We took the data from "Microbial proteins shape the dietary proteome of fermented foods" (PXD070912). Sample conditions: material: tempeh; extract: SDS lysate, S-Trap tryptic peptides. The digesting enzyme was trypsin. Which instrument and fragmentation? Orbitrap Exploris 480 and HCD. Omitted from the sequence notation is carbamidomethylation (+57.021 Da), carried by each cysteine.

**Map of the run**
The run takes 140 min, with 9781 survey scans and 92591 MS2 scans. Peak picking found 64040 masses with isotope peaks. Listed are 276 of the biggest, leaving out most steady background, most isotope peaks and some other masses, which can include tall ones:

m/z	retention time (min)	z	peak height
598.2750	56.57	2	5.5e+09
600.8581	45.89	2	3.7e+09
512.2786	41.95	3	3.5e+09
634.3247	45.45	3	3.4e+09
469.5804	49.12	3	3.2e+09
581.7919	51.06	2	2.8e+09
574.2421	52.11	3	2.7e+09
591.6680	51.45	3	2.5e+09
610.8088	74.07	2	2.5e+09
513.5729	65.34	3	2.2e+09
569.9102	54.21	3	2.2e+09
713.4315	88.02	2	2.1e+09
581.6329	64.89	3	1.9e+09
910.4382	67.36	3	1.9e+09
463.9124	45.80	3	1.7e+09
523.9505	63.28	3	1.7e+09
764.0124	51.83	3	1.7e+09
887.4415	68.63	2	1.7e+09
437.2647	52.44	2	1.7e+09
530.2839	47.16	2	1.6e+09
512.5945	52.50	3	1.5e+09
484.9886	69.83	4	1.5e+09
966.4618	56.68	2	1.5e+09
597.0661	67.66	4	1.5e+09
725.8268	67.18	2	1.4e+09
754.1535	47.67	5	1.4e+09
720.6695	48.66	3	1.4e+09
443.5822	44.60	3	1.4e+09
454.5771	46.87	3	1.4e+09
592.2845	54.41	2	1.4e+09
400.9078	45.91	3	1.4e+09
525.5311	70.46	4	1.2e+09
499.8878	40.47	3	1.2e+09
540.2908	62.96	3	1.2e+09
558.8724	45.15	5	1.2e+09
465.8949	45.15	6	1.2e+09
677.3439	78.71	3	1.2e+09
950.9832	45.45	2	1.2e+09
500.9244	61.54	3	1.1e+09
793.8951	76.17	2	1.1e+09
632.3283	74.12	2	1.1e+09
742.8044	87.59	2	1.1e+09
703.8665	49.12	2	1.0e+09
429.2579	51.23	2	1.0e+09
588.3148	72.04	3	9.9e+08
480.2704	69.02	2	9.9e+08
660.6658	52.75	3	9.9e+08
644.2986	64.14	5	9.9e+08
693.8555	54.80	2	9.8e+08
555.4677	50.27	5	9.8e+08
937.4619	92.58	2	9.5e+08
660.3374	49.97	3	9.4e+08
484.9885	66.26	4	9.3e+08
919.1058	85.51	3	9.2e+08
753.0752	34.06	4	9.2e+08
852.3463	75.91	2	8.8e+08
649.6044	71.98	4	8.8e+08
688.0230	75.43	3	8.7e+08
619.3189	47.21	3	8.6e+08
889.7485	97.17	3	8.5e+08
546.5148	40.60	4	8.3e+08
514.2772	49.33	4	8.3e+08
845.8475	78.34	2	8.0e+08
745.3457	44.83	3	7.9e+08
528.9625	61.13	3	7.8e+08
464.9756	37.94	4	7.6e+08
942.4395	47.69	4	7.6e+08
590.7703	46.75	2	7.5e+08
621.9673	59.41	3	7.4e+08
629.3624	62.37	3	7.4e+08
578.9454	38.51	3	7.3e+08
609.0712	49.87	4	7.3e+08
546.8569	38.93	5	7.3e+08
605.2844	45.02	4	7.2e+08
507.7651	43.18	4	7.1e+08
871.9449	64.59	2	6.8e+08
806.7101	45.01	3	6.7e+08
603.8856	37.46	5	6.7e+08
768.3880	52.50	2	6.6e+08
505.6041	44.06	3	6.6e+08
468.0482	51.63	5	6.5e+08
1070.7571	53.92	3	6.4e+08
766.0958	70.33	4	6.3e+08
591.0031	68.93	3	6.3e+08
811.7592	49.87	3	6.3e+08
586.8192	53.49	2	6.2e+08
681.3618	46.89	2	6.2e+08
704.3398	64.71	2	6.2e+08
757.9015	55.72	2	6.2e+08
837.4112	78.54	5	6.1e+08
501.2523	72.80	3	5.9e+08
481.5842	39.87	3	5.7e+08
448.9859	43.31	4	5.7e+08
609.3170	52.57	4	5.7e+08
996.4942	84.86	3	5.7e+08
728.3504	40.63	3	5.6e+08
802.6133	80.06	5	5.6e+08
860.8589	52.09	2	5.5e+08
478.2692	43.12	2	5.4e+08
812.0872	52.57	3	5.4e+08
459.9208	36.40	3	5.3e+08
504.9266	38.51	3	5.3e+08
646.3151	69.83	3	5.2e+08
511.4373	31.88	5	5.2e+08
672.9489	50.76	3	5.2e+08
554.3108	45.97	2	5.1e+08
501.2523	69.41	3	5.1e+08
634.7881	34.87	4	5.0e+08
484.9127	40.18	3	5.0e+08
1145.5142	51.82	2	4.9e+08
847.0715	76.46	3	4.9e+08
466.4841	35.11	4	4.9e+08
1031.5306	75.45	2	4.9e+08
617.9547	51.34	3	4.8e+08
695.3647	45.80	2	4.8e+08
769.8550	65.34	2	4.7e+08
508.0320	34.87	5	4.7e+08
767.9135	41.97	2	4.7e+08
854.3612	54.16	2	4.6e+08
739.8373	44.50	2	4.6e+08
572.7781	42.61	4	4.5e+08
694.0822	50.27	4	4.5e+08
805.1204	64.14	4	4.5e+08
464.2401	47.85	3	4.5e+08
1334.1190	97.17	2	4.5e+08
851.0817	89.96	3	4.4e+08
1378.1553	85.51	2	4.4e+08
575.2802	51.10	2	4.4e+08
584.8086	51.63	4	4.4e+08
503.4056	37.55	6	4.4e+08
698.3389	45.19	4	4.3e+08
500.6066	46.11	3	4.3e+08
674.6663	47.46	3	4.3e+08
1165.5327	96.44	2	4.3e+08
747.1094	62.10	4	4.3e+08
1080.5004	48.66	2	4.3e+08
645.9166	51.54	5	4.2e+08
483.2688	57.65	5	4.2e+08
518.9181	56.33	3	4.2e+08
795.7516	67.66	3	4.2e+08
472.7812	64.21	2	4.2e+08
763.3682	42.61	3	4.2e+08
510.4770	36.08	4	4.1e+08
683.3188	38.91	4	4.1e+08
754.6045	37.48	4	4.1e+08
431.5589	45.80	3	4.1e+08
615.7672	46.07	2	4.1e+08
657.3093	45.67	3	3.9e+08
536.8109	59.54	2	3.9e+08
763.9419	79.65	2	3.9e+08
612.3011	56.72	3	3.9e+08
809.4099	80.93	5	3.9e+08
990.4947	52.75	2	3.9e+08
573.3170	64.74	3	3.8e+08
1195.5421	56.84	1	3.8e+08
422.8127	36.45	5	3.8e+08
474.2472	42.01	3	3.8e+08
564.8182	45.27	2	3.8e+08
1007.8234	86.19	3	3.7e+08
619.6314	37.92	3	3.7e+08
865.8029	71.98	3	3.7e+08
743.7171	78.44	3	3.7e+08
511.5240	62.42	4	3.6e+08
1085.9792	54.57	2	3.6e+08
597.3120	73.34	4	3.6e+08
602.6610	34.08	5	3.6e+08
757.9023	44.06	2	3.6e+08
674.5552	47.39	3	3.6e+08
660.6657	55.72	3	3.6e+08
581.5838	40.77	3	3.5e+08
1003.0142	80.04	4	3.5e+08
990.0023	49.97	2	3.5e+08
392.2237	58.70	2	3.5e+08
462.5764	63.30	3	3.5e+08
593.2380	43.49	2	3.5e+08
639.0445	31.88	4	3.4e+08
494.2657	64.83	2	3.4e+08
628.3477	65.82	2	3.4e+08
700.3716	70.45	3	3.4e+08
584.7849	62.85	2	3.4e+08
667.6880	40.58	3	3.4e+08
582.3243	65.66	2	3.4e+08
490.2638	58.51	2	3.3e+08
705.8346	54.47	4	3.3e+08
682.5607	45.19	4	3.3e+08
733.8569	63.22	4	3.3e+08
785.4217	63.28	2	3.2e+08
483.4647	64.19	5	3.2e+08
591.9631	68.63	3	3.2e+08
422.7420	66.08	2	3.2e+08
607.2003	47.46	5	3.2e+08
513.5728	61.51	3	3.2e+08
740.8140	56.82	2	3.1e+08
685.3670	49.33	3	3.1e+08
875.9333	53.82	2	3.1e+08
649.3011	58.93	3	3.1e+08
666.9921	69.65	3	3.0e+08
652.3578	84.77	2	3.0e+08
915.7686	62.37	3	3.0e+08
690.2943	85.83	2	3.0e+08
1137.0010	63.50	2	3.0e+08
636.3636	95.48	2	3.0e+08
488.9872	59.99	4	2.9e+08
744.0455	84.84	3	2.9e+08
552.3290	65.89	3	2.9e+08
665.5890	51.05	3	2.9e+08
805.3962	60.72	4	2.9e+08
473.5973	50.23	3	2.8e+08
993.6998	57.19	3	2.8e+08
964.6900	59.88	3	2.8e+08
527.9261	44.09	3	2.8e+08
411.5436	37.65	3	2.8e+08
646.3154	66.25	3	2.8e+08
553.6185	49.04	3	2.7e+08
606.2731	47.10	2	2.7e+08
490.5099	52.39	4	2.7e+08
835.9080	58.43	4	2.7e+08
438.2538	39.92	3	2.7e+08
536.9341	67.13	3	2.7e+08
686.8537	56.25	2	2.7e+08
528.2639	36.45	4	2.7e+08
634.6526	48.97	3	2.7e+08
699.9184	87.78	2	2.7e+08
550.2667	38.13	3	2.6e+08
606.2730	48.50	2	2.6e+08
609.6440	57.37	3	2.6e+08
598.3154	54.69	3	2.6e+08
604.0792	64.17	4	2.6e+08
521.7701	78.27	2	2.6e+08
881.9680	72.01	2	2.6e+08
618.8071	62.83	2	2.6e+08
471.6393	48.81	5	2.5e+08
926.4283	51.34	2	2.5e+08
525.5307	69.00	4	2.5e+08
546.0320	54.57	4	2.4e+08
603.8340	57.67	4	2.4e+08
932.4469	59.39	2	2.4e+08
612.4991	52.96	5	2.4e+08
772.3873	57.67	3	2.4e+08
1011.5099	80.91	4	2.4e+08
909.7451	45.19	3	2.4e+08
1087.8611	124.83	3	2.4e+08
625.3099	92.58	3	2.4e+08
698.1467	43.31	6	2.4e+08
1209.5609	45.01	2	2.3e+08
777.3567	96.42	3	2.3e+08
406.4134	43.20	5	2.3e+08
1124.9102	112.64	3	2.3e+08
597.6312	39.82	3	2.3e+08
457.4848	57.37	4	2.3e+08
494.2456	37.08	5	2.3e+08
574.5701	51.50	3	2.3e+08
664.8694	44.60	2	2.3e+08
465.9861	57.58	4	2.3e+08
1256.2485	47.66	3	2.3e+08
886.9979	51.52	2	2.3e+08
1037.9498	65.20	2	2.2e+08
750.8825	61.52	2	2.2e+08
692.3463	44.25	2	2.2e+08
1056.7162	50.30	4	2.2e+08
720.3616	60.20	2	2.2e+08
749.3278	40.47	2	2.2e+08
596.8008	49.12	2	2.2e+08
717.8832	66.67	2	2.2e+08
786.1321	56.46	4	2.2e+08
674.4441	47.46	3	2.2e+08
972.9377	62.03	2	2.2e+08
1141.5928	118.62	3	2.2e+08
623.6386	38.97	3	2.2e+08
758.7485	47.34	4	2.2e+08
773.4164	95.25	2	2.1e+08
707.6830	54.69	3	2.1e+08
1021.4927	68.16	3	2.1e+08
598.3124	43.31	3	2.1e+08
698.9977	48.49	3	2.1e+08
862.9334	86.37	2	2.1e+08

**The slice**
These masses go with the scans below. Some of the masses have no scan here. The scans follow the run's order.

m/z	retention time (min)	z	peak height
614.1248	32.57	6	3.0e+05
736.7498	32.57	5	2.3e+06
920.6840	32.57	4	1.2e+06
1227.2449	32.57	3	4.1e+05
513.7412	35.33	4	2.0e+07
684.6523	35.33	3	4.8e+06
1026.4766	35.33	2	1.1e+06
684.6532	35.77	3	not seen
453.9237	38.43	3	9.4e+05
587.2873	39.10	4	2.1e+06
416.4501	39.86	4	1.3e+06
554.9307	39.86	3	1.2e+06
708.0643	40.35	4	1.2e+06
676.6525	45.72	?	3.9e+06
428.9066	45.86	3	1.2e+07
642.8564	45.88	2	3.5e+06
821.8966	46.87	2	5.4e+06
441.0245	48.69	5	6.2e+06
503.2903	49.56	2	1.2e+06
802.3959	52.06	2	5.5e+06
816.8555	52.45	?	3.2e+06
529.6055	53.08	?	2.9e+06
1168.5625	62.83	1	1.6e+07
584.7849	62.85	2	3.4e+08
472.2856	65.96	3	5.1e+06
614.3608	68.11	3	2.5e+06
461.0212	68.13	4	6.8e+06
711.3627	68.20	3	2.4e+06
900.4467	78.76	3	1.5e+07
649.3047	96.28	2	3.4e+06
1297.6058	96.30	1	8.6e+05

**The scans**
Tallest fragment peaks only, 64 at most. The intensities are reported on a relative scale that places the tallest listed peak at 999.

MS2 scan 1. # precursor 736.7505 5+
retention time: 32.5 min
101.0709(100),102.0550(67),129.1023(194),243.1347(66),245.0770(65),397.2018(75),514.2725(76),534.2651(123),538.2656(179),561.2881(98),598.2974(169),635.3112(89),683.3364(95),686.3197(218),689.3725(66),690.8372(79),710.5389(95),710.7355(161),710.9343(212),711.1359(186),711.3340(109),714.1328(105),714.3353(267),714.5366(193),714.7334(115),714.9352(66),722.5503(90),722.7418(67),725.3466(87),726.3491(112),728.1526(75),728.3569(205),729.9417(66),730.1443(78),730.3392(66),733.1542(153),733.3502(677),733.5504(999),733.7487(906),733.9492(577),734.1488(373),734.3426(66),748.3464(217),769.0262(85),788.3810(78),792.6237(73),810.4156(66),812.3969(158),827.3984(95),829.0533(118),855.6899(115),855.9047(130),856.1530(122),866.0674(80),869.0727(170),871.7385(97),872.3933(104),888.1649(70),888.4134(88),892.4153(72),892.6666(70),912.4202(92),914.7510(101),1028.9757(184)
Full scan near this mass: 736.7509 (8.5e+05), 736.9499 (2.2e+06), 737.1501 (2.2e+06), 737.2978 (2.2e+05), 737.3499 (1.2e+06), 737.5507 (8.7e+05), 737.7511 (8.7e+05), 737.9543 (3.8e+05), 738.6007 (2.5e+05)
Shortlist:
- NRDKPAQQEQGQDKPAQQEQGQDEQEKGKDEL (confidence 0.90)
Matched peaks:
101.0709	immonium Q
102.0550	immonium E
243.1347	y2-18
397.2018	b7-17(2+)
514.2725	b4
534.2651	b9(2+)
538.2656	y9(2+)
561.2881	y5
598.2974	b10(2+)
683.3364	b18(3+)
686.3197	y18(3+)
690.8372	b12(2+)
726.3491	b19(3+)
733.1542	precursor-18(5+)
733.3502	precursor-17(5+)
733.5504	precursor-17(5+) iso1
733.7487	precursor-17(5+) iso2
733.9492	precursor-17(5+) iso3
748.3464	b13(2+)
769.0262	b20(3+)
810.4156	b7
812.3969	b14(2+)
829.0533	y22(3+)
869.0727	b23(3+)
871.7385	y23(3+)
872.3933	y15-17(2+)
914.7510	y24(3+)
1028.9757	y18(2+)

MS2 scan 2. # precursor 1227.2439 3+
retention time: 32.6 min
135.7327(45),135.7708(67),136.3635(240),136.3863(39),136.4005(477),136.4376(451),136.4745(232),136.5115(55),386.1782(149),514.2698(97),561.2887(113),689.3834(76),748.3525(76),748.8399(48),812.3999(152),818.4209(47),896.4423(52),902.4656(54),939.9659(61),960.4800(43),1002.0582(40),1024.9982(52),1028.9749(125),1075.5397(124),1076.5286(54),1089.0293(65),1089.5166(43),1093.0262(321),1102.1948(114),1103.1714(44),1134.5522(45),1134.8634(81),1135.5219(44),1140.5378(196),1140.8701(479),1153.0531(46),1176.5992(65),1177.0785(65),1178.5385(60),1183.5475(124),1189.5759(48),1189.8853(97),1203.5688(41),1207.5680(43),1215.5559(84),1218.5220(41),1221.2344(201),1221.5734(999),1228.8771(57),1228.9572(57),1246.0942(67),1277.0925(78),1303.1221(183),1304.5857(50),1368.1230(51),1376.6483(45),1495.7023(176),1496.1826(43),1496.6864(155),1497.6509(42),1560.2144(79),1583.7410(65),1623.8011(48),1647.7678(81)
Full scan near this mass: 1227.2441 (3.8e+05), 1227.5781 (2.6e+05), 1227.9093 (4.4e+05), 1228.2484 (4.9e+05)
The same neutral mass as scan 1, in a different charge state and at about the same time. Shared peaks include scan 1's b4, b13(2+), b14(2+), y5 and y18(2+).
Shortlist:
- NRDKPAQQEQGQDKPAQQEQGQDEQEKGKDEL (confidence 0.90)
Matched peaks:
386.1782	b3
514.2698	b4
561.2887	y5
689.3834	y6
748.3525	b13(2+)
812.3999	b14(2+)
818.4209	y7
896.4423	b16(2+)
960.4800	b17(2+)
1028.9749	y18(2+)
1075.5397	y9
1089.0293	b19(2+)
1093.0262	y19(2+)
1153.0531	b20(2+)
1178.5385	b10-17
1221.2344	precursor-18(3+)
1221.5734	precursor-17(3+)
1303.1221	b23(2+)
1495.7023	b13
1496.1826	b26(2+)
1560.2144	b27(2+)
1583.7410	y28(2+)
1623.8011	b14
1647.7678	y29(2+)

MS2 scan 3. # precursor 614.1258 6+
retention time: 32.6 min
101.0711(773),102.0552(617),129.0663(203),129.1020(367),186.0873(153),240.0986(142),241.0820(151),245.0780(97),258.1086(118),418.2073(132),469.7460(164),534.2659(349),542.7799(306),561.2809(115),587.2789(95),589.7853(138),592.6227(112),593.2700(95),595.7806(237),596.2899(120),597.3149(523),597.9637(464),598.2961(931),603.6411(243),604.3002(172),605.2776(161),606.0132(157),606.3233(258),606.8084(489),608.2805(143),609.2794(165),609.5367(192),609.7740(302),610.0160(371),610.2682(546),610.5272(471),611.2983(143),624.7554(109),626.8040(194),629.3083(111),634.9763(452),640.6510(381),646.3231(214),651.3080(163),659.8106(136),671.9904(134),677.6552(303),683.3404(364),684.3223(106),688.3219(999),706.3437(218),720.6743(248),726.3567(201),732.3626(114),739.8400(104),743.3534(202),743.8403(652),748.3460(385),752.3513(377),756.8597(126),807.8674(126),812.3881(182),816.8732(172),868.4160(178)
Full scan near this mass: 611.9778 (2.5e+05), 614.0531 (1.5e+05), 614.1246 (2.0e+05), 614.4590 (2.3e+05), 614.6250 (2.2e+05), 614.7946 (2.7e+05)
The same neutral mass as scan 1, in a different charge state and at about the same time. The peaks in common include scan 1's b9(2+), b10(2+), b13(2+), b18(3+) and b19(3+).
Shortlist:
- NRDKPAQQEQGQDKPAQQEQGQDEQEKGKDEL (confidence 0.90)
Matched peaks:
101.0711	immonium Q
102.0552	immonium E
186.0873	int(QG)
240.0986	int(QE-18)
245.0780	int(DE)
258.1086	int(QE)
418.2073	b11(3+)
469.7460	b8(2+)
534.2659	b9(2+)
589.7853	b10-17(2+)
595.7806	y10(2+)
597.9637	b16(3+)
598.2961	b10(2+)
626.8040	b11(2+)
640.6510	b17(3+)
659.8106	y11(2+)
683.3404	b18(3+)
688.3219	y12(2+)
726.3567	b19(3+)
739.8400	b13-17(2+)
743.3534	y13-18(2+)
743.8403	y13-17(2+)
748.3460	b13(2+)
752.3513	y13(2+)
807.8674	y14-18(2+)
816.8732	y14(2+)

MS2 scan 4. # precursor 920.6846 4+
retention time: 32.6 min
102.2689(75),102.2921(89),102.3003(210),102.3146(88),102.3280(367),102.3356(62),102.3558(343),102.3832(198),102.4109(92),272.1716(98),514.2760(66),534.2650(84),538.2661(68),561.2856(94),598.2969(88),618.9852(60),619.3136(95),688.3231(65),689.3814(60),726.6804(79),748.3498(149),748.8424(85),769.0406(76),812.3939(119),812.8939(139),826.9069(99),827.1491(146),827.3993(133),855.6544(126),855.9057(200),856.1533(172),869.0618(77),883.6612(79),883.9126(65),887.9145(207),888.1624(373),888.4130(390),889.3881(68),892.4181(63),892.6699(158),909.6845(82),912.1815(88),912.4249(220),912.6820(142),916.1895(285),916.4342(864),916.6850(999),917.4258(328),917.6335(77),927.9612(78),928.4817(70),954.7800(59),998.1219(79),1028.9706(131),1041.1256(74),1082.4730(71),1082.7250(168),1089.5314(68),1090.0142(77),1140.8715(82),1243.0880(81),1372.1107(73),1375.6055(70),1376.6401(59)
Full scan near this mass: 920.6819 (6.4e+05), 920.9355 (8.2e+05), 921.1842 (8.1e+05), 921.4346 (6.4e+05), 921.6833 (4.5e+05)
The same neutral mass as scan 2, in a different charge state and at about the same time. The peaks in common include scan 2's b4, b13(2+), b14(2+), y5, y6 and y18(2+).
Shortlist:
- NRDKPAQQEQGQDKPAQQEQGQDEQEKGKDEL (confidence 0.90)
Matched peaks:
514.2760	b4
534.2650	b9(2+)
538.2661	y9(2+)
561.2856	y5
598.2969	b10(2+)
688.3231	y12(2+)
689.3814	y6
748.3498	b13(2+)
769.0406	b20(3+)
812.3939	b14(2+)
812.8939	b14(2+) iso1
869.0618	b23(3+)
887.9145	b16-17(2+)
888.4130	b16-17(2+) iso1
916.1895	precursor-18(4+)
916.4342	precursor-17(4+)
916.6850	precursor-17(4+) iso1
928.4817	y8-18
954.7800	b25(3+)
1028.9706	y18(2+)
1243.0880	y22(2+)

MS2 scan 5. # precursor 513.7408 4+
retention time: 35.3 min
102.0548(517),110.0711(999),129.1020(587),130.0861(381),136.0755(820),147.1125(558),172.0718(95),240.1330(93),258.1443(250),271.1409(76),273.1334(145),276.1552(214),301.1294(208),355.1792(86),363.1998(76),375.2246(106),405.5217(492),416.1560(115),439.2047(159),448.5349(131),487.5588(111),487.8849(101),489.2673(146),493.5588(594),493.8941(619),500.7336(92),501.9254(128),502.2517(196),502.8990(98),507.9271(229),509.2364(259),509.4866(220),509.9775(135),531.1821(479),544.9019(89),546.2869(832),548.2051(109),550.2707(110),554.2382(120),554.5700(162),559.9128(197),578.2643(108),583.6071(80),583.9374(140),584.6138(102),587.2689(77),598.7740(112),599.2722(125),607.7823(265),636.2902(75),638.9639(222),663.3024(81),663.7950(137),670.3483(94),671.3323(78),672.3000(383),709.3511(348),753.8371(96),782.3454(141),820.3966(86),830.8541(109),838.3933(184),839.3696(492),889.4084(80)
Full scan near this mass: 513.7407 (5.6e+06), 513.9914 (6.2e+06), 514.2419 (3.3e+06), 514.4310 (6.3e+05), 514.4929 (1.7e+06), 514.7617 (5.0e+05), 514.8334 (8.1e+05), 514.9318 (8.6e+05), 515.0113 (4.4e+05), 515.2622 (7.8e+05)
Shortlist:
- HYDDQGRKVDEYGNVEK (confidence 0.99)
Matched peaks:
102.0548	immonium E
110.0711	immonium H
129.1020	y1-18
130.0861	y1-17
136.0755	immonium Y
147.1125	y1
172.0718	int(GN)
258.1443	y2-18
271.1409	int(GNV)
273.1334	a2
276.1552	y2
301.1294	b2
355.1792	y6(2+)
375.2246	y3
405.5217	b10(3+)
416.1560	b3
448.5349	b11(3+)
489.2673	y4
500.7336	b8(2+)
507.9271	y13(3+)
509.2364	precursor-18(4+)
509.4866	precursor-17(4+)
531.1821	b4
546.2869	y5
550.2707	b9(2+)
559.9128	b14(3+)
584.6138	y15(3+)
598.7740	b10-18(2+)
599.2722	b10-17(2+)
607.7823	b10(2+)
638.9639	y16(3+)
663.3024	b11-18(2+)
663.7950	b11-17(2+)
672.3000	b11(2+)
709.3511	y6
753.8371	b12(2+)
782.3454	b13(2+)
830.8541	b14-17(2+)
838.3933	y7
839.3696	b14(2+)

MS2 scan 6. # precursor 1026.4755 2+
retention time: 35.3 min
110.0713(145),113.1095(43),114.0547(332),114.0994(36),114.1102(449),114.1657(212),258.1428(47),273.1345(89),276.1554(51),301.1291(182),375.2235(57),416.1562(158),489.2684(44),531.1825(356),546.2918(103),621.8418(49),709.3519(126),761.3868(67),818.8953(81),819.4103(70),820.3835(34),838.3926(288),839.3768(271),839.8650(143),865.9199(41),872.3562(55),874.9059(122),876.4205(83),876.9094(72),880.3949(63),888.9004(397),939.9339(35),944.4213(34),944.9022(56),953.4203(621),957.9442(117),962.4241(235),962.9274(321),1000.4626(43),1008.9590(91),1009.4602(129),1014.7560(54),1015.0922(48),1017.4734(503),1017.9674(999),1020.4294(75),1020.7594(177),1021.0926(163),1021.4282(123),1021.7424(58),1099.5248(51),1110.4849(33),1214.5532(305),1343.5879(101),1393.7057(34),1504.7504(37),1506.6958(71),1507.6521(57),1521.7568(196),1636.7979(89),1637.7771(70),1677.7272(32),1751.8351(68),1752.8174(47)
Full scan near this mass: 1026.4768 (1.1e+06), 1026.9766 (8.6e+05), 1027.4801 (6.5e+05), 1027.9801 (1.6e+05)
Same neutral mass as scan 5, at another charge and at about the same time. Recurring here: that scan's b3, b4, y2, y3, y4, y5, y6 and y7.
Shortlist:
- HYDDQGRKVDEYGNVEK (confidence 0.99)
Matched peaks:
110.0713	immonium H
258.1428	y2-18
273.1345	a2
276.1554	y2
301.1291	b2
375.2235	y3
416.1562	b3
489.2684	y4
531.1825	b4
546.2918	y5
709.3519	y6
761.3868	y13(2+)
818.8953	y14(2+)
820.3835	y7-18
838.3926	y7
872.3562	b7
876.4205	y15(2+)
880.3949	b15-17(2+)
888.9004	b15(2+)
944.4213	b16-18(2+)
944.9022	b16-17(2+)
953.4203	y8
957.9442	y16(2+)
1000.4626	b8
1017.4734	precursor-18(2+)
1017.9674	precursor-17(2+)
1099.5248	b9
1214.5532	b10
1343.5879	b11
1393.7057	y12
1504.7504	y13-17
1521.7568	y13
1636.7979	y14
1677.7272	b14
1751.8351	y15

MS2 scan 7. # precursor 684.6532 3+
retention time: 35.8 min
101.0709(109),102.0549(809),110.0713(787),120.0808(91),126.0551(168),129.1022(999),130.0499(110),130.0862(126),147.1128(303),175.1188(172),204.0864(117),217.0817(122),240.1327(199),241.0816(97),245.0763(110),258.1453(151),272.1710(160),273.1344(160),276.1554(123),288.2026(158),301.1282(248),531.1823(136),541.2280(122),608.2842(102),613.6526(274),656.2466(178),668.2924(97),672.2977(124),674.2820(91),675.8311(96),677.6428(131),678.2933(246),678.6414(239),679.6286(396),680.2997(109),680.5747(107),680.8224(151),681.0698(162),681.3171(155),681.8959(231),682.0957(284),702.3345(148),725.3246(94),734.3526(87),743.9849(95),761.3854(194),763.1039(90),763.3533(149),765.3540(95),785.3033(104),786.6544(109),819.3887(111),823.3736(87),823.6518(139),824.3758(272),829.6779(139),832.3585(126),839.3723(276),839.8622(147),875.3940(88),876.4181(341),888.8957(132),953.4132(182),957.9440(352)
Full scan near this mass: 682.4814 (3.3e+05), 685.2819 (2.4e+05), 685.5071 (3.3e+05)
Same neutral mass as scan 6, in a different charge state and at about the same time. Recurring here: scan 6's b2, b4, b15(2+), y2, y8, y13(2+), y15(2+) and y16(2+).
Shortlist:
- HYDDQGRKVDEYGNVEK (confidence 0.99)
Matched peaks:
101.0709	immonium Q
102.0549	immonium E
110.0713	immonium H
129.1022	y1-18
130.0862	y1-17
147.1128	y1
258.1453	y2-18
273.1344	a2
276.1554	y2
301.1282	b2
531.1823	b4
672.2977	b11(2+)
678.6414	precursor-18(3+)
761.3854	y13(2+)
839.3723	b14(2+)
876.4181	y15(2+)
888.8957	b15(2+)
953.4132	y8
957.9440	y16(2+)

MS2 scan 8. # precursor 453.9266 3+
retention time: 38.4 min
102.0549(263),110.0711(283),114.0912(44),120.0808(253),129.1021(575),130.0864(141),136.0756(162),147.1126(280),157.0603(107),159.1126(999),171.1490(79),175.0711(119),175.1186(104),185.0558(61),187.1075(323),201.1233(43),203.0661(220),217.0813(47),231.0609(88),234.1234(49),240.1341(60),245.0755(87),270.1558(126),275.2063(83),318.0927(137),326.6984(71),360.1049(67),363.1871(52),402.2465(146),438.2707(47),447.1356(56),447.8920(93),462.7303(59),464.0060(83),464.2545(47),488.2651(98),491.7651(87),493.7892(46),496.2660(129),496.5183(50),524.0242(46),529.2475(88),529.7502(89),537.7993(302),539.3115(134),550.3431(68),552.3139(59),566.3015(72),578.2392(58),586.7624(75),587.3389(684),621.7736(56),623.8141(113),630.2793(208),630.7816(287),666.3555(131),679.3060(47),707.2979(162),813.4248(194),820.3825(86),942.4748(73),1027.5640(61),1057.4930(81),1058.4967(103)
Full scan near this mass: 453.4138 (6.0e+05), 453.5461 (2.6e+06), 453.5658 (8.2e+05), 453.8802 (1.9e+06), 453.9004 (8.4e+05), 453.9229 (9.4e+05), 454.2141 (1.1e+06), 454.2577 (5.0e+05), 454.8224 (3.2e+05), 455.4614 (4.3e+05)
Shortlist:
- SVVVNRTQLSEK (confidence 0.90)
Matched peaks:
102.0549	immonium E
129.1021	y1-18
130.0864	y1-17
147.1126	y1
159.1126	a2
187.1075	b2
363.1871	y3
488.2651	y8(2+)
537.7993	y9(2+)
587.3389	y10(2+)

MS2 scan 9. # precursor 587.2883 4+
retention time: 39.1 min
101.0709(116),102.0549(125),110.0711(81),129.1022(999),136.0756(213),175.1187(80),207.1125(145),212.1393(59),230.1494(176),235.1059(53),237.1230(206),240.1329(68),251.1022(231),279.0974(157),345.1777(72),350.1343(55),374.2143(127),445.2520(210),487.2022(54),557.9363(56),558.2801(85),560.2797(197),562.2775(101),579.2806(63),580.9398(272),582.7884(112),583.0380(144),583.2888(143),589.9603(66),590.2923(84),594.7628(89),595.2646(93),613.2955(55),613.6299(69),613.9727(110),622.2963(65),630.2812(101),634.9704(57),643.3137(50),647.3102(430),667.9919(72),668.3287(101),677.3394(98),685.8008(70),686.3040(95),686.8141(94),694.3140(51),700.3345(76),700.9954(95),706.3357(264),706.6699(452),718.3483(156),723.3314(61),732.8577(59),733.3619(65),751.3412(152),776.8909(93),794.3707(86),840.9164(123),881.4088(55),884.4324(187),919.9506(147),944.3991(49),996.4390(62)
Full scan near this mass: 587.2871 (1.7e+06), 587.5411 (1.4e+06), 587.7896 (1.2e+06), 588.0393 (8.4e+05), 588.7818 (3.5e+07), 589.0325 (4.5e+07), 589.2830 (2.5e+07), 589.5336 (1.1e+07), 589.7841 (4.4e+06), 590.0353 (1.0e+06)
Shortlist:
- TKDYASGAAQKTKDYASDAAQR (confidence 0.99)
Matched peaks:
101.0709	immonium Q
136.0756	immonium Y
175.1187	y1
207.1125	int(YA-28)
212.1393	b2-18
230.1494	b2
235.1059	int(YA)
251.1022	int(DY-28)
279.0974	int(DY)
345.1777	b3
350.1343	int(DYA)
374.2143	y3
445.2520	y4
560.2797	y5
579.2806	b5
582.7884	precursor-18(4+)
583.0380	precursor-17(4+)
583.2888	precursor-17(4+) iso1
589.9603	y17(3+)
590.2923	y17(3+) iso1
613.2955	y11(2+)
613.6299	y18(3+)
630.2812	y6-17
647.3102	y6
667.9919	y19(3+)
668.3287	y12-18(2+)
677.3394	y12(2+)
700.3345	y7-18
706.3357	y20(3+)
706.6699	y20(3+) iso1
718.3483	y7
723.3314	b7
732.8577	y13-17(2+)
733.3619	b14(2+)
776.8909	y14(2+)
794.3707	b8
840.9164	y16(2+)
881.4088	y8
884.4324	y17(2+)
919.9506	y18(2+)
996.4390	y9

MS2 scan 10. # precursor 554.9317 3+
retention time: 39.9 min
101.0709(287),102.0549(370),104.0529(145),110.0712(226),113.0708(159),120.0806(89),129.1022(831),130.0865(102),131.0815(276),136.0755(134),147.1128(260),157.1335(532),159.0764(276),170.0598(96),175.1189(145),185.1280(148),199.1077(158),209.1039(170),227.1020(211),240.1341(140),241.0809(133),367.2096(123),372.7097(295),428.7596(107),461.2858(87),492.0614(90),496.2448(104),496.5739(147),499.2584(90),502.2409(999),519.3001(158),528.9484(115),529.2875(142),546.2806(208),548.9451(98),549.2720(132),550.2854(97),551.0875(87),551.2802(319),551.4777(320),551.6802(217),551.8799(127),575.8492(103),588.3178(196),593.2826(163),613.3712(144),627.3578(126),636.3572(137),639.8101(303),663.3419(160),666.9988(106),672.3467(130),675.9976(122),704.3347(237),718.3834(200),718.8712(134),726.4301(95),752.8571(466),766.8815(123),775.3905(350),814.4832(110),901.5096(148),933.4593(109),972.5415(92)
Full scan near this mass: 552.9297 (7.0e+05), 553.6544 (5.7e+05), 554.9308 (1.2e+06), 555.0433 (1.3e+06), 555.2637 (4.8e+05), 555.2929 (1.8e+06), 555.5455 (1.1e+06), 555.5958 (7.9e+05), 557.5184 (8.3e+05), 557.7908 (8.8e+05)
Shortlist:
- GTPEYEEMVKSHQK (confidence 0.99)
Matched peaks:
101.0709	immonium Q
102.0549	immonium E
104.0529	immonium M
110.0712	immonium H
129.1022	y1-18
130.0865	y1-17
131.0815	a2
136.0755	immonium Y
147.1128	y1
159.0764	b2
499.2584	y4
502.2409	y12(3+)
549.2720	y9-18(2+)
627.3578	y5
639.8101	y10(2+)
704.3347	y11(2+)
726.4301	y6
752.8571	y12(2+)

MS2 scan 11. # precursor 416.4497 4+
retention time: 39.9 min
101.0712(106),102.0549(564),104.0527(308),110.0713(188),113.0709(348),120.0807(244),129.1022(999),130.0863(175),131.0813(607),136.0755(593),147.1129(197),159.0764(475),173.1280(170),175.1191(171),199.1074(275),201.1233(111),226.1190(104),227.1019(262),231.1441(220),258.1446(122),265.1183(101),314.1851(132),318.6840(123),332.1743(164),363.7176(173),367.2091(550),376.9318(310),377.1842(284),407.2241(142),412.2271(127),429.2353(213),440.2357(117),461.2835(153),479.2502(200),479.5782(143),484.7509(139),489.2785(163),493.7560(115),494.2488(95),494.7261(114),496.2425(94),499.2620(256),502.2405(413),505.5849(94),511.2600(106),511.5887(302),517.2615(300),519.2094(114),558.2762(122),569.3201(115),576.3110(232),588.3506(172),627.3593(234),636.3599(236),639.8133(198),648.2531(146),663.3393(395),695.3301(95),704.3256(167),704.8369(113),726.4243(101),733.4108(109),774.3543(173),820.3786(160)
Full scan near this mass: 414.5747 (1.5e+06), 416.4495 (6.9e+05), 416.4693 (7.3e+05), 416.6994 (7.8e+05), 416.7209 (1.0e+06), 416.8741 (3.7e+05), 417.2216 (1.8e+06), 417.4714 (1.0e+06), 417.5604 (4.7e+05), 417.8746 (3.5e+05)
Same neutral mass as scan 10, in a different charge state and at about the same time. Recurring here: that scan's b2, y1, y4, y5, y6, y10(2+), y11(2+) and y12(3+).
Shortlist:
- GTPEYEEMVKSHQK (confidence 0.99)
Matched peaks:
101.0712	immonium Q
102.0549	immonium E
104.0527	immonium M
110.0713	immonium H
129.1022	y1-18
130.0863	y1-17
131.0813	a2
136.0755	immonium Y
147.1129	y1
159.0764	b2
258.1446	y2-17
314.1851	y5(2+)
363.7176	y6(2+)
376.9318	y12(4+)
377.1842	y12(4+) iso1
412.2271	y3
429.2353	y7(2+)
484.7509	y8-18(2+)
493.7560	y8(2+)
499.2620	y4
502.2405	y12(3+)
519.2094	int(PEYE)
558.2762	y9(2+)
627.3593	y5
639.8133	y10(2+)
648.2531	int(PEYEE)
695.3301	y11-18(2+)
704.3256	y11(2+)
726.4243	y6

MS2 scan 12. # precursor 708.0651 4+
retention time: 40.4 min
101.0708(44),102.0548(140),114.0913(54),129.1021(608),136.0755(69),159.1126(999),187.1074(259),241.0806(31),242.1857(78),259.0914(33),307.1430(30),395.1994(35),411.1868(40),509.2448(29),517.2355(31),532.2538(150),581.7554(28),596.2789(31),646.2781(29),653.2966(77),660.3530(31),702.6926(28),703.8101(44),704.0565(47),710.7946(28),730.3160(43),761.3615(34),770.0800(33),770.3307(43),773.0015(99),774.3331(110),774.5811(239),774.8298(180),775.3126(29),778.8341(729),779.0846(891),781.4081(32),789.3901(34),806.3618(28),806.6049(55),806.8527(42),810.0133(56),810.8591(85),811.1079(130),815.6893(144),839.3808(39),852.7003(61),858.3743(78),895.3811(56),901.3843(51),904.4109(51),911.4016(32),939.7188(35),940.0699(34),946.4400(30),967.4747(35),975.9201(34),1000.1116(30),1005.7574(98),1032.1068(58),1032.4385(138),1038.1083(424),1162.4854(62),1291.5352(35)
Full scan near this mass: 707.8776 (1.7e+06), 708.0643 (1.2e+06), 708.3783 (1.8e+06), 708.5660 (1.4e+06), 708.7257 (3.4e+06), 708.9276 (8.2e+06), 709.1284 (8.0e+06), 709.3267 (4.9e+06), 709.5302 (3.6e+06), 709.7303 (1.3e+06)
Shortlist:
- KQEDEFGSGYGGRKEESEYGSGYGGR (confidence 0.60)
- anything else (confidence 0.40)
Matched peaks:
101.0708	immonium Q
102.0548	immonium E
136.0755	immonium Y
509.2448	y5
596.2789	y6
653.2966	y7
703.8101	precursor-17(4+)
704.0565	precursor-17(4+) iso1
761.3615	b14-18(2+)
774.3331	b21(3+)
858.3743	y24(3+)
1032.4385	y10

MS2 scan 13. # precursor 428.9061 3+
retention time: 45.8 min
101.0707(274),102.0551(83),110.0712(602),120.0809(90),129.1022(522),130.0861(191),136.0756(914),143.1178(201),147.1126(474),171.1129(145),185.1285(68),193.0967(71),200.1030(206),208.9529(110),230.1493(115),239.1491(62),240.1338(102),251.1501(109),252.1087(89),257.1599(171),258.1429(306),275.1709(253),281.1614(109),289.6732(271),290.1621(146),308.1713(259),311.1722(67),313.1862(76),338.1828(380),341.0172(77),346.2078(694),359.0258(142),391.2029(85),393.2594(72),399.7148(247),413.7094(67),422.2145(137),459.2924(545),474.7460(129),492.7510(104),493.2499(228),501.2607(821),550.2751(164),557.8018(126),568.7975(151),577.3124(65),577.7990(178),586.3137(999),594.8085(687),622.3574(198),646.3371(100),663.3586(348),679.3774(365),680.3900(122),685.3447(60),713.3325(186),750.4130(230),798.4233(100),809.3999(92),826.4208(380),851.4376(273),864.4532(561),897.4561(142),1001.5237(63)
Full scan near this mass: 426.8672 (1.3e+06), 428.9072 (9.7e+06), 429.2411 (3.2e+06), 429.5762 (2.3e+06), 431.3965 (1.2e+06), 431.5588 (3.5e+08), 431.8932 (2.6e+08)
Shortlist:
- LGLHNAGYLAQK (confidence 0.99)
Matched peaks:
101.0707	immonium Q
110.0712	immonium H
129.1022	y1-18
130.0861	y1-17
136.0756	immonium Y
143.1178	a2
147.1126	y1
171.1129	b2
185.1285	int(LA)
200.1030	int(AQ)
230.1493	y4(2+)
251.1501	int(LH)
252.1087	int(HN)
257.1599	y2-18
258.1429	y2-17
275.1709	y2
308.1713	int(GLH)
313.1862	int(LAQ)
346.2078	y3
413.7094	b8(2+)
422.2145	int(GLHN)
459.2924	y4
492.7510	y9-17(2+)
501.2607	y9(2+)
557.8018	y10(2+)
577.7990	y11-17(2+)
586.3137	y11(2+)
622.3574	y5
646.3371	b7-17
663.3586	b7
679.3774	y6
750.4130	y7
798.4233	a8
809.3999	b8-17
826.4208	b8
864.4532	y8
1001.5237	y9

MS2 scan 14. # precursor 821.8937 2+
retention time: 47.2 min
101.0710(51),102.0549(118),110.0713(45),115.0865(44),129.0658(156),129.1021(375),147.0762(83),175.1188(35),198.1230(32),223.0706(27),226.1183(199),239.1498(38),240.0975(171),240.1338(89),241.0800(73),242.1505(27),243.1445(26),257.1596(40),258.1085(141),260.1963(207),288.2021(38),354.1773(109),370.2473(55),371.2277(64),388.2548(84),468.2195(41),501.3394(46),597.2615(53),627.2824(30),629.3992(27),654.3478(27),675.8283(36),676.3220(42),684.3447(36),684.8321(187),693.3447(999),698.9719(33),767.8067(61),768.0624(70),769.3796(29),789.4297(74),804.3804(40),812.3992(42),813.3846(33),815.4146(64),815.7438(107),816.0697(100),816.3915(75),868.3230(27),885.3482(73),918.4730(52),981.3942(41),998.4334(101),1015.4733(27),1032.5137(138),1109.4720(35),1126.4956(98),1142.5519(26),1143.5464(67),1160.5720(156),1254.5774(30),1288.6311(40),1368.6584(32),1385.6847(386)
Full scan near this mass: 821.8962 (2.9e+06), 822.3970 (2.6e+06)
Shortlist:
- EQPQQNECQIQKL (confidence 0.99)
Matched peaks:
101.0710	immonium Q
102.0549	a1
198.1230	int(QP-28)
226.1183	int(QP)
240.0975	b2-18
241.0800	b2-17
242.1505	int(QI)
257.1596	int(QK)
258.1085	b2
260.1963	y2
354.1773	int(QPQ)
370.2473	y3-18
371.2277	y3-17
388.2548	y3
468.2195	int(PQQN)
501.3394	y4
597.2615	int(PQQNE)
629.3992	y5
684.3447	y11-18(2+)
684.8321	y11-17(2+)
693.3447	y11(2+)
789.4297	y6
813.3846	precursor-17(2+)
918.4730	y7
1032.5137	y8
1142.5519	y9-18
1143.5464	y9-17
1160.5720	y9
1288.6311	y10
1368.6584	y11-17
1385.6847	y11

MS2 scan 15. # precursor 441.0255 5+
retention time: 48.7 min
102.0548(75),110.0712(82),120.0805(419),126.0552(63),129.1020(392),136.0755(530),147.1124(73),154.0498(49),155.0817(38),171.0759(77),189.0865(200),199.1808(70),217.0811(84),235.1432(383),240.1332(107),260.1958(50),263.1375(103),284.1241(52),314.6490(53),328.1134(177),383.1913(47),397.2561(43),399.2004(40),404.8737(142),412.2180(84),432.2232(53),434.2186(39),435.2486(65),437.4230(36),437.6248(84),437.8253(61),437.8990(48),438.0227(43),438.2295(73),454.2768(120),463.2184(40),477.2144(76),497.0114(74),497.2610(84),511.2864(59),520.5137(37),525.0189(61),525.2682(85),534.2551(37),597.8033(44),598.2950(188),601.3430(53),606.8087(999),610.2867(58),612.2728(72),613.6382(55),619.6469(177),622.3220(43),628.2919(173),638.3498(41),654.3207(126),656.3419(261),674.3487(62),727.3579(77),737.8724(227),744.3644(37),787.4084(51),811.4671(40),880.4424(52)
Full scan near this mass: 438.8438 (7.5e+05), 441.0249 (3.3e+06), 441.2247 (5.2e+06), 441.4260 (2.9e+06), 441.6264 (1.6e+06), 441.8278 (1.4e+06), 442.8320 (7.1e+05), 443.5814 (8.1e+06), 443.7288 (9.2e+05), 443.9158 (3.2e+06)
Shortlist:
- SEKPGEVYVPRDENFGHLK (confidence 0.99)
Matched peaks:
102.0548	immonium E
110.0712	immonium H
120.0805	immonium F
129.1020	y1-18
136.0755	immonium Y
147.1124	y1
155.0817	int(PG)
189.0865	a2
217.0811	b2
235.1432	int(VY-28)
260.1958	y2
263.1375	int(VY)
284.1241	int(PGE)
314.6490	b6(2+)
383.1913	int(PGEV)
397.2561	y3
404.8737	y10(3+)
412.2180	int(EKPG)
437.4230	precursor-18(5+)
437.6248	precursor-18(5+) iso1
437.8253	precursor-18(5+) iso2
437.8990	y11(3+)
438.0227	precursor-18(5+) iso3
438.2295	y11(3+) iso1
454.2768	y4
525.2682	y13(3+)
534.2551	b14(3+)
597.8033	y10-18(2+)
598.2950	y10-17(2+)
601.3430	y5
606.8087	y10(2+)
610.2867	b6-18
612.2728	int(PRDEN)
619.6469	y16(3+)
628.2919	b6
656.3419	y11(2+)
727.3579	b7
737.8724	y12(2+)
787.4084	y13(2+)
880.4424	y15(2+)

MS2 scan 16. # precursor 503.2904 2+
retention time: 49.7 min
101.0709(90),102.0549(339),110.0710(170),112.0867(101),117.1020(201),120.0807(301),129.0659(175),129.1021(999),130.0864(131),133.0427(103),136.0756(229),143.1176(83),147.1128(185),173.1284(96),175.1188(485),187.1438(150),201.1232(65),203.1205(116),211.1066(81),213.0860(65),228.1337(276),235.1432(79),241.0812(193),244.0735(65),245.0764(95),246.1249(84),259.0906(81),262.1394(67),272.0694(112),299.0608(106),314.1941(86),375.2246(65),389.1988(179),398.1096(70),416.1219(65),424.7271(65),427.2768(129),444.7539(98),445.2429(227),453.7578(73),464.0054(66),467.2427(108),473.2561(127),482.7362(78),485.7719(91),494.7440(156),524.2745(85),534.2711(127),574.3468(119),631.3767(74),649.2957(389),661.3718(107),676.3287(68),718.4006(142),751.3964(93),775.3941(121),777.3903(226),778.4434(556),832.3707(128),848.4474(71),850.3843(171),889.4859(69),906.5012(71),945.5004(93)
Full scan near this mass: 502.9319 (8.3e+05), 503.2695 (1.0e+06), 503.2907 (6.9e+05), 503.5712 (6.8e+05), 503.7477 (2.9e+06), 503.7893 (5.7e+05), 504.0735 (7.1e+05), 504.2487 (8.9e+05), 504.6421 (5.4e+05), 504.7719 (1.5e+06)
Shortlist:
- VQFQKLDK (confidence 0.99)
Matched peaks:
101.0709	immonium Q
120.0807	immonium F
129.1021	y1-18
130.0864	y1-17
147.1128	y1
211.1066	b2-17
228.1337	b2
262.1394	y2
375.2246	y3
444.7539	y7-18(2+)
445.2429	y7-17(2+)
453.7578	y7(2+)
631.3767	y5
778.4434	y6
889.4859	y7-17
906.5012	y7

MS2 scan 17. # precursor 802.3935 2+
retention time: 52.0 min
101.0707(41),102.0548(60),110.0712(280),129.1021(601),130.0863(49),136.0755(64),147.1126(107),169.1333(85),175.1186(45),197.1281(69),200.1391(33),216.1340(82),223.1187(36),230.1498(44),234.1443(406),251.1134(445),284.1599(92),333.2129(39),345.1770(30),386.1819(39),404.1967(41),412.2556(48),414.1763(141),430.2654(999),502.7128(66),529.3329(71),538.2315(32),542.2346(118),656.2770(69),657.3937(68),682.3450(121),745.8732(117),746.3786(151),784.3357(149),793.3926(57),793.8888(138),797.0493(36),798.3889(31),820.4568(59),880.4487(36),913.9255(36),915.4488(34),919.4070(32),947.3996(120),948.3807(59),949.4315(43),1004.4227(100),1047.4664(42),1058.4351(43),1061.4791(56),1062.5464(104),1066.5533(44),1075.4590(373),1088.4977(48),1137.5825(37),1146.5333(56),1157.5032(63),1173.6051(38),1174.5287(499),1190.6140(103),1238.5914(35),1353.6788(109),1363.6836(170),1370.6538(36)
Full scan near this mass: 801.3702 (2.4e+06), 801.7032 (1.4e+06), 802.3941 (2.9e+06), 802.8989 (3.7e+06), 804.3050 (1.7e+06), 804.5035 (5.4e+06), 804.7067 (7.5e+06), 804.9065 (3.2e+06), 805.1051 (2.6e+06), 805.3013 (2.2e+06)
Shortlist:
- (ac)-AHYQNQYGAVPVSK (confidence 0.99)
Matched peaks:
101.0707	immonium Q
110.0712	immonium H
129.1021	y1-18
130.0863	y1-17
136.0755	immonium Y
147.1126	y1
169.1333	int(VP-28)
197.1281	int(VP)
216.1340	y2-18
223.1187	a2
234.1443	y2
251.1134	b2
284.1599	int(PVS)
333.2129	y3
386.1819	a3
412.2556	y4-18
414.1763	b3
430.2654	y4
502.7128	b8(2+)
529.3329	y5
538.2315	b9(2+)
542.2346	b4
656.2770	b5
657.3937	y7
745.8732	y13(2+)
746.3786	y13(2+) iso1
784.3357	b6
793.3926	precursor-18(2+)
793.8888	precursor-17(2+)
820.4568	y8
919.4070	a7
947.3996	b7
1004.4227	b8
1047.4664	a9
1058.4351	b9-17
1062.5464	y10
1075.4590	b9
1146.5333	a10
1157.5032	b10-17
1174.5287	b10
1190.6140	y11
1353.6788	y12
1370.6538	b12

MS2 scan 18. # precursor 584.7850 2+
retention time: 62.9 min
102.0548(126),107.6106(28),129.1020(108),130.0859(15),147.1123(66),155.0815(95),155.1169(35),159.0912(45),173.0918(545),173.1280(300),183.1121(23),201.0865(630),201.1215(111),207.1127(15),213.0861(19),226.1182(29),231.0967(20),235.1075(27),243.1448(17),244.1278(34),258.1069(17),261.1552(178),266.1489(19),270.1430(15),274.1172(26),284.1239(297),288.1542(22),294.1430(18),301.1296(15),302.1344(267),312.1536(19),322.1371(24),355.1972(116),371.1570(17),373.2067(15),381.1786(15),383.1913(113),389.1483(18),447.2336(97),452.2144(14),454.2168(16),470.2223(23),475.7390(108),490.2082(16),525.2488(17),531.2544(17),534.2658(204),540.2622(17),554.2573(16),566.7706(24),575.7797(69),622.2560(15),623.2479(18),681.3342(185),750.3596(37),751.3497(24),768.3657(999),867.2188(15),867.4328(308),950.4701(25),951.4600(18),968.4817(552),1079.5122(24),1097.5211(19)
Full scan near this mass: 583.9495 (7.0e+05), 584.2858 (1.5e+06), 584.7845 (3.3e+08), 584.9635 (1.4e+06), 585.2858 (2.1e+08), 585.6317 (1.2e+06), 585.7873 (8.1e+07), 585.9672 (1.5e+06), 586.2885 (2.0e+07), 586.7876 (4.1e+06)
Shortlist:
- AETVSFSWNK (confidence 0.99)
Matched peaks:
102.0548	immonium E
129.1020	y1-18
130.0859	y1-17
147.1123	y1
159.0912	immonium W
173.0918	a2
173.1280	int(TV-28)
183.1121	int(TV-18)
201.0865	b2
201.1215	int(TV)
207.1127	int(SF-28)
213.0861	int(ET-18)
231.0967	int(ET)
235.1075	int(SF)
243.1448	y2-18
244.1278	y2-17
261.1552	y2
270.1430	int(TVS-18)
274.1172	int(SW)
284.1239	b3-18
288.1542	int(TVS)
301.1296	int(WN)
302.1344	b3
322.1371	int(SFS)
383.1913	b4-18
447.2336	y3
470.2223	b5-18
475.7390	y8-18(2+)
534.2658	y4
540.2622	y9-18(2+)
575.7797	precursor-18(2+)
681.3342	y5
750.3596	y6-18
768.3657	y6
867.4328	y7
950.4701	y8-18
951.4600	y8-17
968.4817	y8
1079.5122	y9-18
1097.5211	y9

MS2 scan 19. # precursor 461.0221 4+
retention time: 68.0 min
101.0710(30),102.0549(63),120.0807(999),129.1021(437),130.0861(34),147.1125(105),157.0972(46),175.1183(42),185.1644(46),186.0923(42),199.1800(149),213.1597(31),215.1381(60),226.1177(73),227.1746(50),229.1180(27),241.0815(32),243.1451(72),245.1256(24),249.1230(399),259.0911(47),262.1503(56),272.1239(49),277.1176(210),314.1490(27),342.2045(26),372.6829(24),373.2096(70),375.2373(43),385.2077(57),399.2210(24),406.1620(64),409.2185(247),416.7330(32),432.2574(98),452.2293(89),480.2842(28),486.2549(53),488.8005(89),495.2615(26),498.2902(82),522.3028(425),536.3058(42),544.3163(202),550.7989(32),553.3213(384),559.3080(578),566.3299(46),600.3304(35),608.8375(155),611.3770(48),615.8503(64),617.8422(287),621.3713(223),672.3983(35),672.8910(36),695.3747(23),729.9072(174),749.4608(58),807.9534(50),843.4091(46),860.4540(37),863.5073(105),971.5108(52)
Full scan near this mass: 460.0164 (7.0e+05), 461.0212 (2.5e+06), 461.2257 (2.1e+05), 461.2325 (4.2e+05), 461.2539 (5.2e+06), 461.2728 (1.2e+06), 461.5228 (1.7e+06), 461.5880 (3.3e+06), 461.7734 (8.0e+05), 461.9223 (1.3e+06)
Shortlist:
- IIGVDLLPNRFEQAKK (confidence 0.90)
Matched peaks:
101.0710	immonium Q
102.0549	immonium E
120.0807	immonium F
129.1021	y1-18
130.0861	y1-17
147.1125	y1
199.1800	a2
227.1746	b2
272.1239	int(GVD)
342.2045	int(DLL)
373.2096	y9(3+)
385.2077	int(IGVD)
480.2842	b5-18
498.2902	b5
550.7989	y9-17(2+)
559.3080	y9(2+)
611.3770	b6
615.8503	y10(2+)
672.3983	y11(2+)
729.9072	y12(2+)
807.9534	y14(2+)
Probably mixed in: FEEINKVLFSR, charge 3, m/z 461.25; its peaks: y1 175.1183, y2 262.1503, b2 277.1176, b3 406.1620, y3 409.2185, y4 522.3028, y5 621.3713, b7 860.4540, y7 863.5073

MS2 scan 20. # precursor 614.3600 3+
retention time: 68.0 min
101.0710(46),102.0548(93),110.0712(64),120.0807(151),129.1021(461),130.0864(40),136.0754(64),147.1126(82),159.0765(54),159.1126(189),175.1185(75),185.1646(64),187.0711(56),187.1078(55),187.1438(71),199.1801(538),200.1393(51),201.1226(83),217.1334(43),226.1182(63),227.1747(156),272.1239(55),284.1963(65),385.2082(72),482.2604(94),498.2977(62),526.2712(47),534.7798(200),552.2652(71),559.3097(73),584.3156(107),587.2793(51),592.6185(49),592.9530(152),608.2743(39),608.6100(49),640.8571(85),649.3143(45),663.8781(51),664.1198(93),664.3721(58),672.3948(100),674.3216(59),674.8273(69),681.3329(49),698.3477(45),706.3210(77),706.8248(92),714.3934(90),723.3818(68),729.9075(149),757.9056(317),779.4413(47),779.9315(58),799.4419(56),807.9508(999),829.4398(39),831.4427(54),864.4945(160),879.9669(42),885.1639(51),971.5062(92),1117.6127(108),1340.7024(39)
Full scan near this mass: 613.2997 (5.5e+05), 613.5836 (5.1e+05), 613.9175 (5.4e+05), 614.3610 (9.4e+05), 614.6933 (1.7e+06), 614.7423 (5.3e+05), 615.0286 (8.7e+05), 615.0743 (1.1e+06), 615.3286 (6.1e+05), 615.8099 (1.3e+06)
Same neutral mass as scan 19, at another charge and at about the same time. Recurring here: that scan's b2, b5, y1, y9(2+), y11(2+), y12(2+) and y14(2+).
Shortlist:
- IIGVDLLPNRFEQAKK (confidence 0.90)
Matched peaks:
101.0710	immonium Q
102.0548	immonium E
120.0807	immonium F
129.1021	y1-18
130.0864	y1-17
147.1126	y1
199.1801	a2
200.1393	int(AK)
227.1747	b2
272.1239	int(GVD)
284.1963	b3
385.2082	int(IGVD)
498.2977	b5
559.3097	y9(2+)
663.8781	y11-17(2+)
672.3948	y11(2+)
729.9075	y12(2+)
779.4413	y13(2+)
799.4419	y14-17(2+)
807.9508	y14(2+)
864.4945	y15(2+)
1117.6127	y9

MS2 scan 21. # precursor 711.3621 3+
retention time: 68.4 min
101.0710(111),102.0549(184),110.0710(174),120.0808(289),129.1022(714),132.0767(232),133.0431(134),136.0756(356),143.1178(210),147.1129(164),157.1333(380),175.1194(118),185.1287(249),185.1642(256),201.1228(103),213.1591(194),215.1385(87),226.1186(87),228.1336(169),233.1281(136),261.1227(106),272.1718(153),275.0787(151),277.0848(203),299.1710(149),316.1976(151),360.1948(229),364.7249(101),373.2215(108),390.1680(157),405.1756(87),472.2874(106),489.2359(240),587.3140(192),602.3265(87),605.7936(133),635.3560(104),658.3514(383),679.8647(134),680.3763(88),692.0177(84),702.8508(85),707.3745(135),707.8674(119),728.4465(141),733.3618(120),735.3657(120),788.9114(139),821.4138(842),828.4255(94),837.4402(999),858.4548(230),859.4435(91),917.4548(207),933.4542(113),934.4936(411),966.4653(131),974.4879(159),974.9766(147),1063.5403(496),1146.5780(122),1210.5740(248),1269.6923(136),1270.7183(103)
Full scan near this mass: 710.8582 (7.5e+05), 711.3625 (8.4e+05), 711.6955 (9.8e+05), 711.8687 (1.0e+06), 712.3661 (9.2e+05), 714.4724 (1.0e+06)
Shortlist:
- ALNCPYGSPSVKPDDLLSAK (confidence 0.90)
Matched peaks:
129.1022	y1-18
133.0431	immonium C(cam)
136.0756	immonium Y
147.1129	y1
157.1333	a2
185.1287	b2
201.1228	y2-17
299.1710	b3
405.1756	int(PYGS)
635.3560	y12(2+)
707.3745	y14(2+)
788.9114	y15(2+)
828.4255	y16-18(2+)
837.4402	y16(2+)
858.4548	y8
917.4548	y17(2+)
974.4879	y18(2+)
1269.6923	y12

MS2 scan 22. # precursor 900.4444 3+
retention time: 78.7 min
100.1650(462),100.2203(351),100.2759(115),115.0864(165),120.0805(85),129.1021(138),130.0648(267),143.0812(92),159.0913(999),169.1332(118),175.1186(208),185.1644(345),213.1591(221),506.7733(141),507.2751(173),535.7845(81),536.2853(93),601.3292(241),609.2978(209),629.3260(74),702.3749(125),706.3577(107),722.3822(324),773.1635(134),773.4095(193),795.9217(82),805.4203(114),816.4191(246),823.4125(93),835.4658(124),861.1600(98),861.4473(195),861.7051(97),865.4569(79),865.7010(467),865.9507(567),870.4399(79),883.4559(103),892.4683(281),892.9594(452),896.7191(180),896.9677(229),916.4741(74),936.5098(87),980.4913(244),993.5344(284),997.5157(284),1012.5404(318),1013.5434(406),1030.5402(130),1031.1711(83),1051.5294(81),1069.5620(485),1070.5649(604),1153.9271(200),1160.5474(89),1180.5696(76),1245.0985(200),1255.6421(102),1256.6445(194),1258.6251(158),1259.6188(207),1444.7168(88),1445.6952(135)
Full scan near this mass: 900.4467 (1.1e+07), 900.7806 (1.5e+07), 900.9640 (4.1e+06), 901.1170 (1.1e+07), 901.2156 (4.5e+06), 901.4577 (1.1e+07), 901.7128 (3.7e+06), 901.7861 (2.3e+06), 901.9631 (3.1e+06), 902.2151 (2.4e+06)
Shortlist: not identified

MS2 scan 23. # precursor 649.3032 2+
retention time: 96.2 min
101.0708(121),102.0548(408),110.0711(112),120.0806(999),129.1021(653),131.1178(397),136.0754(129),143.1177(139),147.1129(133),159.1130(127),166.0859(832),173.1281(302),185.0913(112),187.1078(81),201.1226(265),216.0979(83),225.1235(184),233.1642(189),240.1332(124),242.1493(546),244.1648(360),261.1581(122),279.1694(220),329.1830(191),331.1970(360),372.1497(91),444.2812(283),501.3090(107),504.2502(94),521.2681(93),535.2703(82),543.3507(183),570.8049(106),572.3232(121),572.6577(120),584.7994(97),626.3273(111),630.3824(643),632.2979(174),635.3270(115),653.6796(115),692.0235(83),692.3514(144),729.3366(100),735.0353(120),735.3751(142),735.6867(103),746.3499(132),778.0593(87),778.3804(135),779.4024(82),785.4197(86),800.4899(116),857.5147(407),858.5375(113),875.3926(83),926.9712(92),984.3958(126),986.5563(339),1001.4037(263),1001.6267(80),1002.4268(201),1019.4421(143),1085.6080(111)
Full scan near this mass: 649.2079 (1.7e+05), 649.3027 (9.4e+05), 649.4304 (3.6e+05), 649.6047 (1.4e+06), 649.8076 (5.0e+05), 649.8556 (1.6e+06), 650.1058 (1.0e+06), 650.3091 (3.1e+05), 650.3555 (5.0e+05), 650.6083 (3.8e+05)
Shortlist:
- LFDQQNEGSIF (confidence 0.99)
Matched peaks:
101.0708	immonium Q
102.0548	immonium E
120.0806	immonium F
166.0859	y1
233.1642	a2
261.1581	b2
279.1694	y2
372.1497	int(DQQ)
504.2502	b4
632.2979	b5
746.3499	b6
875.3926	b7
1002.4268	b9-17
1019.4421	b9

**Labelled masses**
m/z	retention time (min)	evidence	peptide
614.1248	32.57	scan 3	NRDKPAQQEQGQDKPAQQEQGQDEQEKGKDEL
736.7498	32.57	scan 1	NRDKPAQQEQGQDKPAQQEQGQDEQEKGKDEL
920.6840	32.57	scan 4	NRDKPAQQEQGQDKPAQQEQGQDEQEKGKDEL
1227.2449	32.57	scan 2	NRDKPAQQEQGQDKPAQQEQGQDEQEKGKDEL
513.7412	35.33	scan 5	HYDDQGRKVDEYGNVEK
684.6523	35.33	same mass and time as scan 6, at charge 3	HYDDQGRKVDEYGNVEK
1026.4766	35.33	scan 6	HYDDQGRKVDEYGNVEK
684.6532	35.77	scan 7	HYDDQGRKVDEYGNVEK
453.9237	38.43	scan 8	SVVVNRTQLSEK
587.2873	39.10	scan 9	TKDYASGAAQKTKDYASDAAQR
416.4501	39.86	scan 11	GTPEYEEMVKSHQK
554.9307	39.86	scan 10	GTPEYEEMVKSHQK
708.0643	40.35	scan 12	KQEDEFGSGYGGRKEESEYGSGYGGR (uncertain)
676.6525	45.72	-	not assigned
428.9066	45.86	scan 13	LGLHNAGYLAQK
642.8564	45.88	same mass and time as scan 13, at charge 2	LGLHNAGYLAQK
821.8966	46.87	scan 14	EQPQQNECQIQKL
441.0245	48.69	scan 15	SEKPGEVYVPRDENFGHLK
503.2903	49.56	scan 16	VQFQKLDK
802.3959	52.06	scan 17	(ac)-AHYQNQYGAVPVSK
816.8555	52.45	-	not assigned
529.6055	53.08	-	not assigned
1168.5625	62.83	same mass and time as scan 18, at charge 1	AETVSFSWNK
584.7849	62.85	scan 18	AETVSFSWNK
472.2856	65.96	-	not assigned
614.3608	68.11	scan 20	IIGVDLLPNRFEQAKK
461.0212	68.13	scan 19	IIGVDLLPNRFEQAKK
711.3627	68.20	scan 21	ALNCPYGSPSVKPDDLLSAK
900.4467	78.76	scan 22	not assigned
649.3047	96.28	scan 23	LFDQQNEGSIF
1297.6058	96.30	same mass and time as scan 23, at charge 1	LFDQQNEGSIF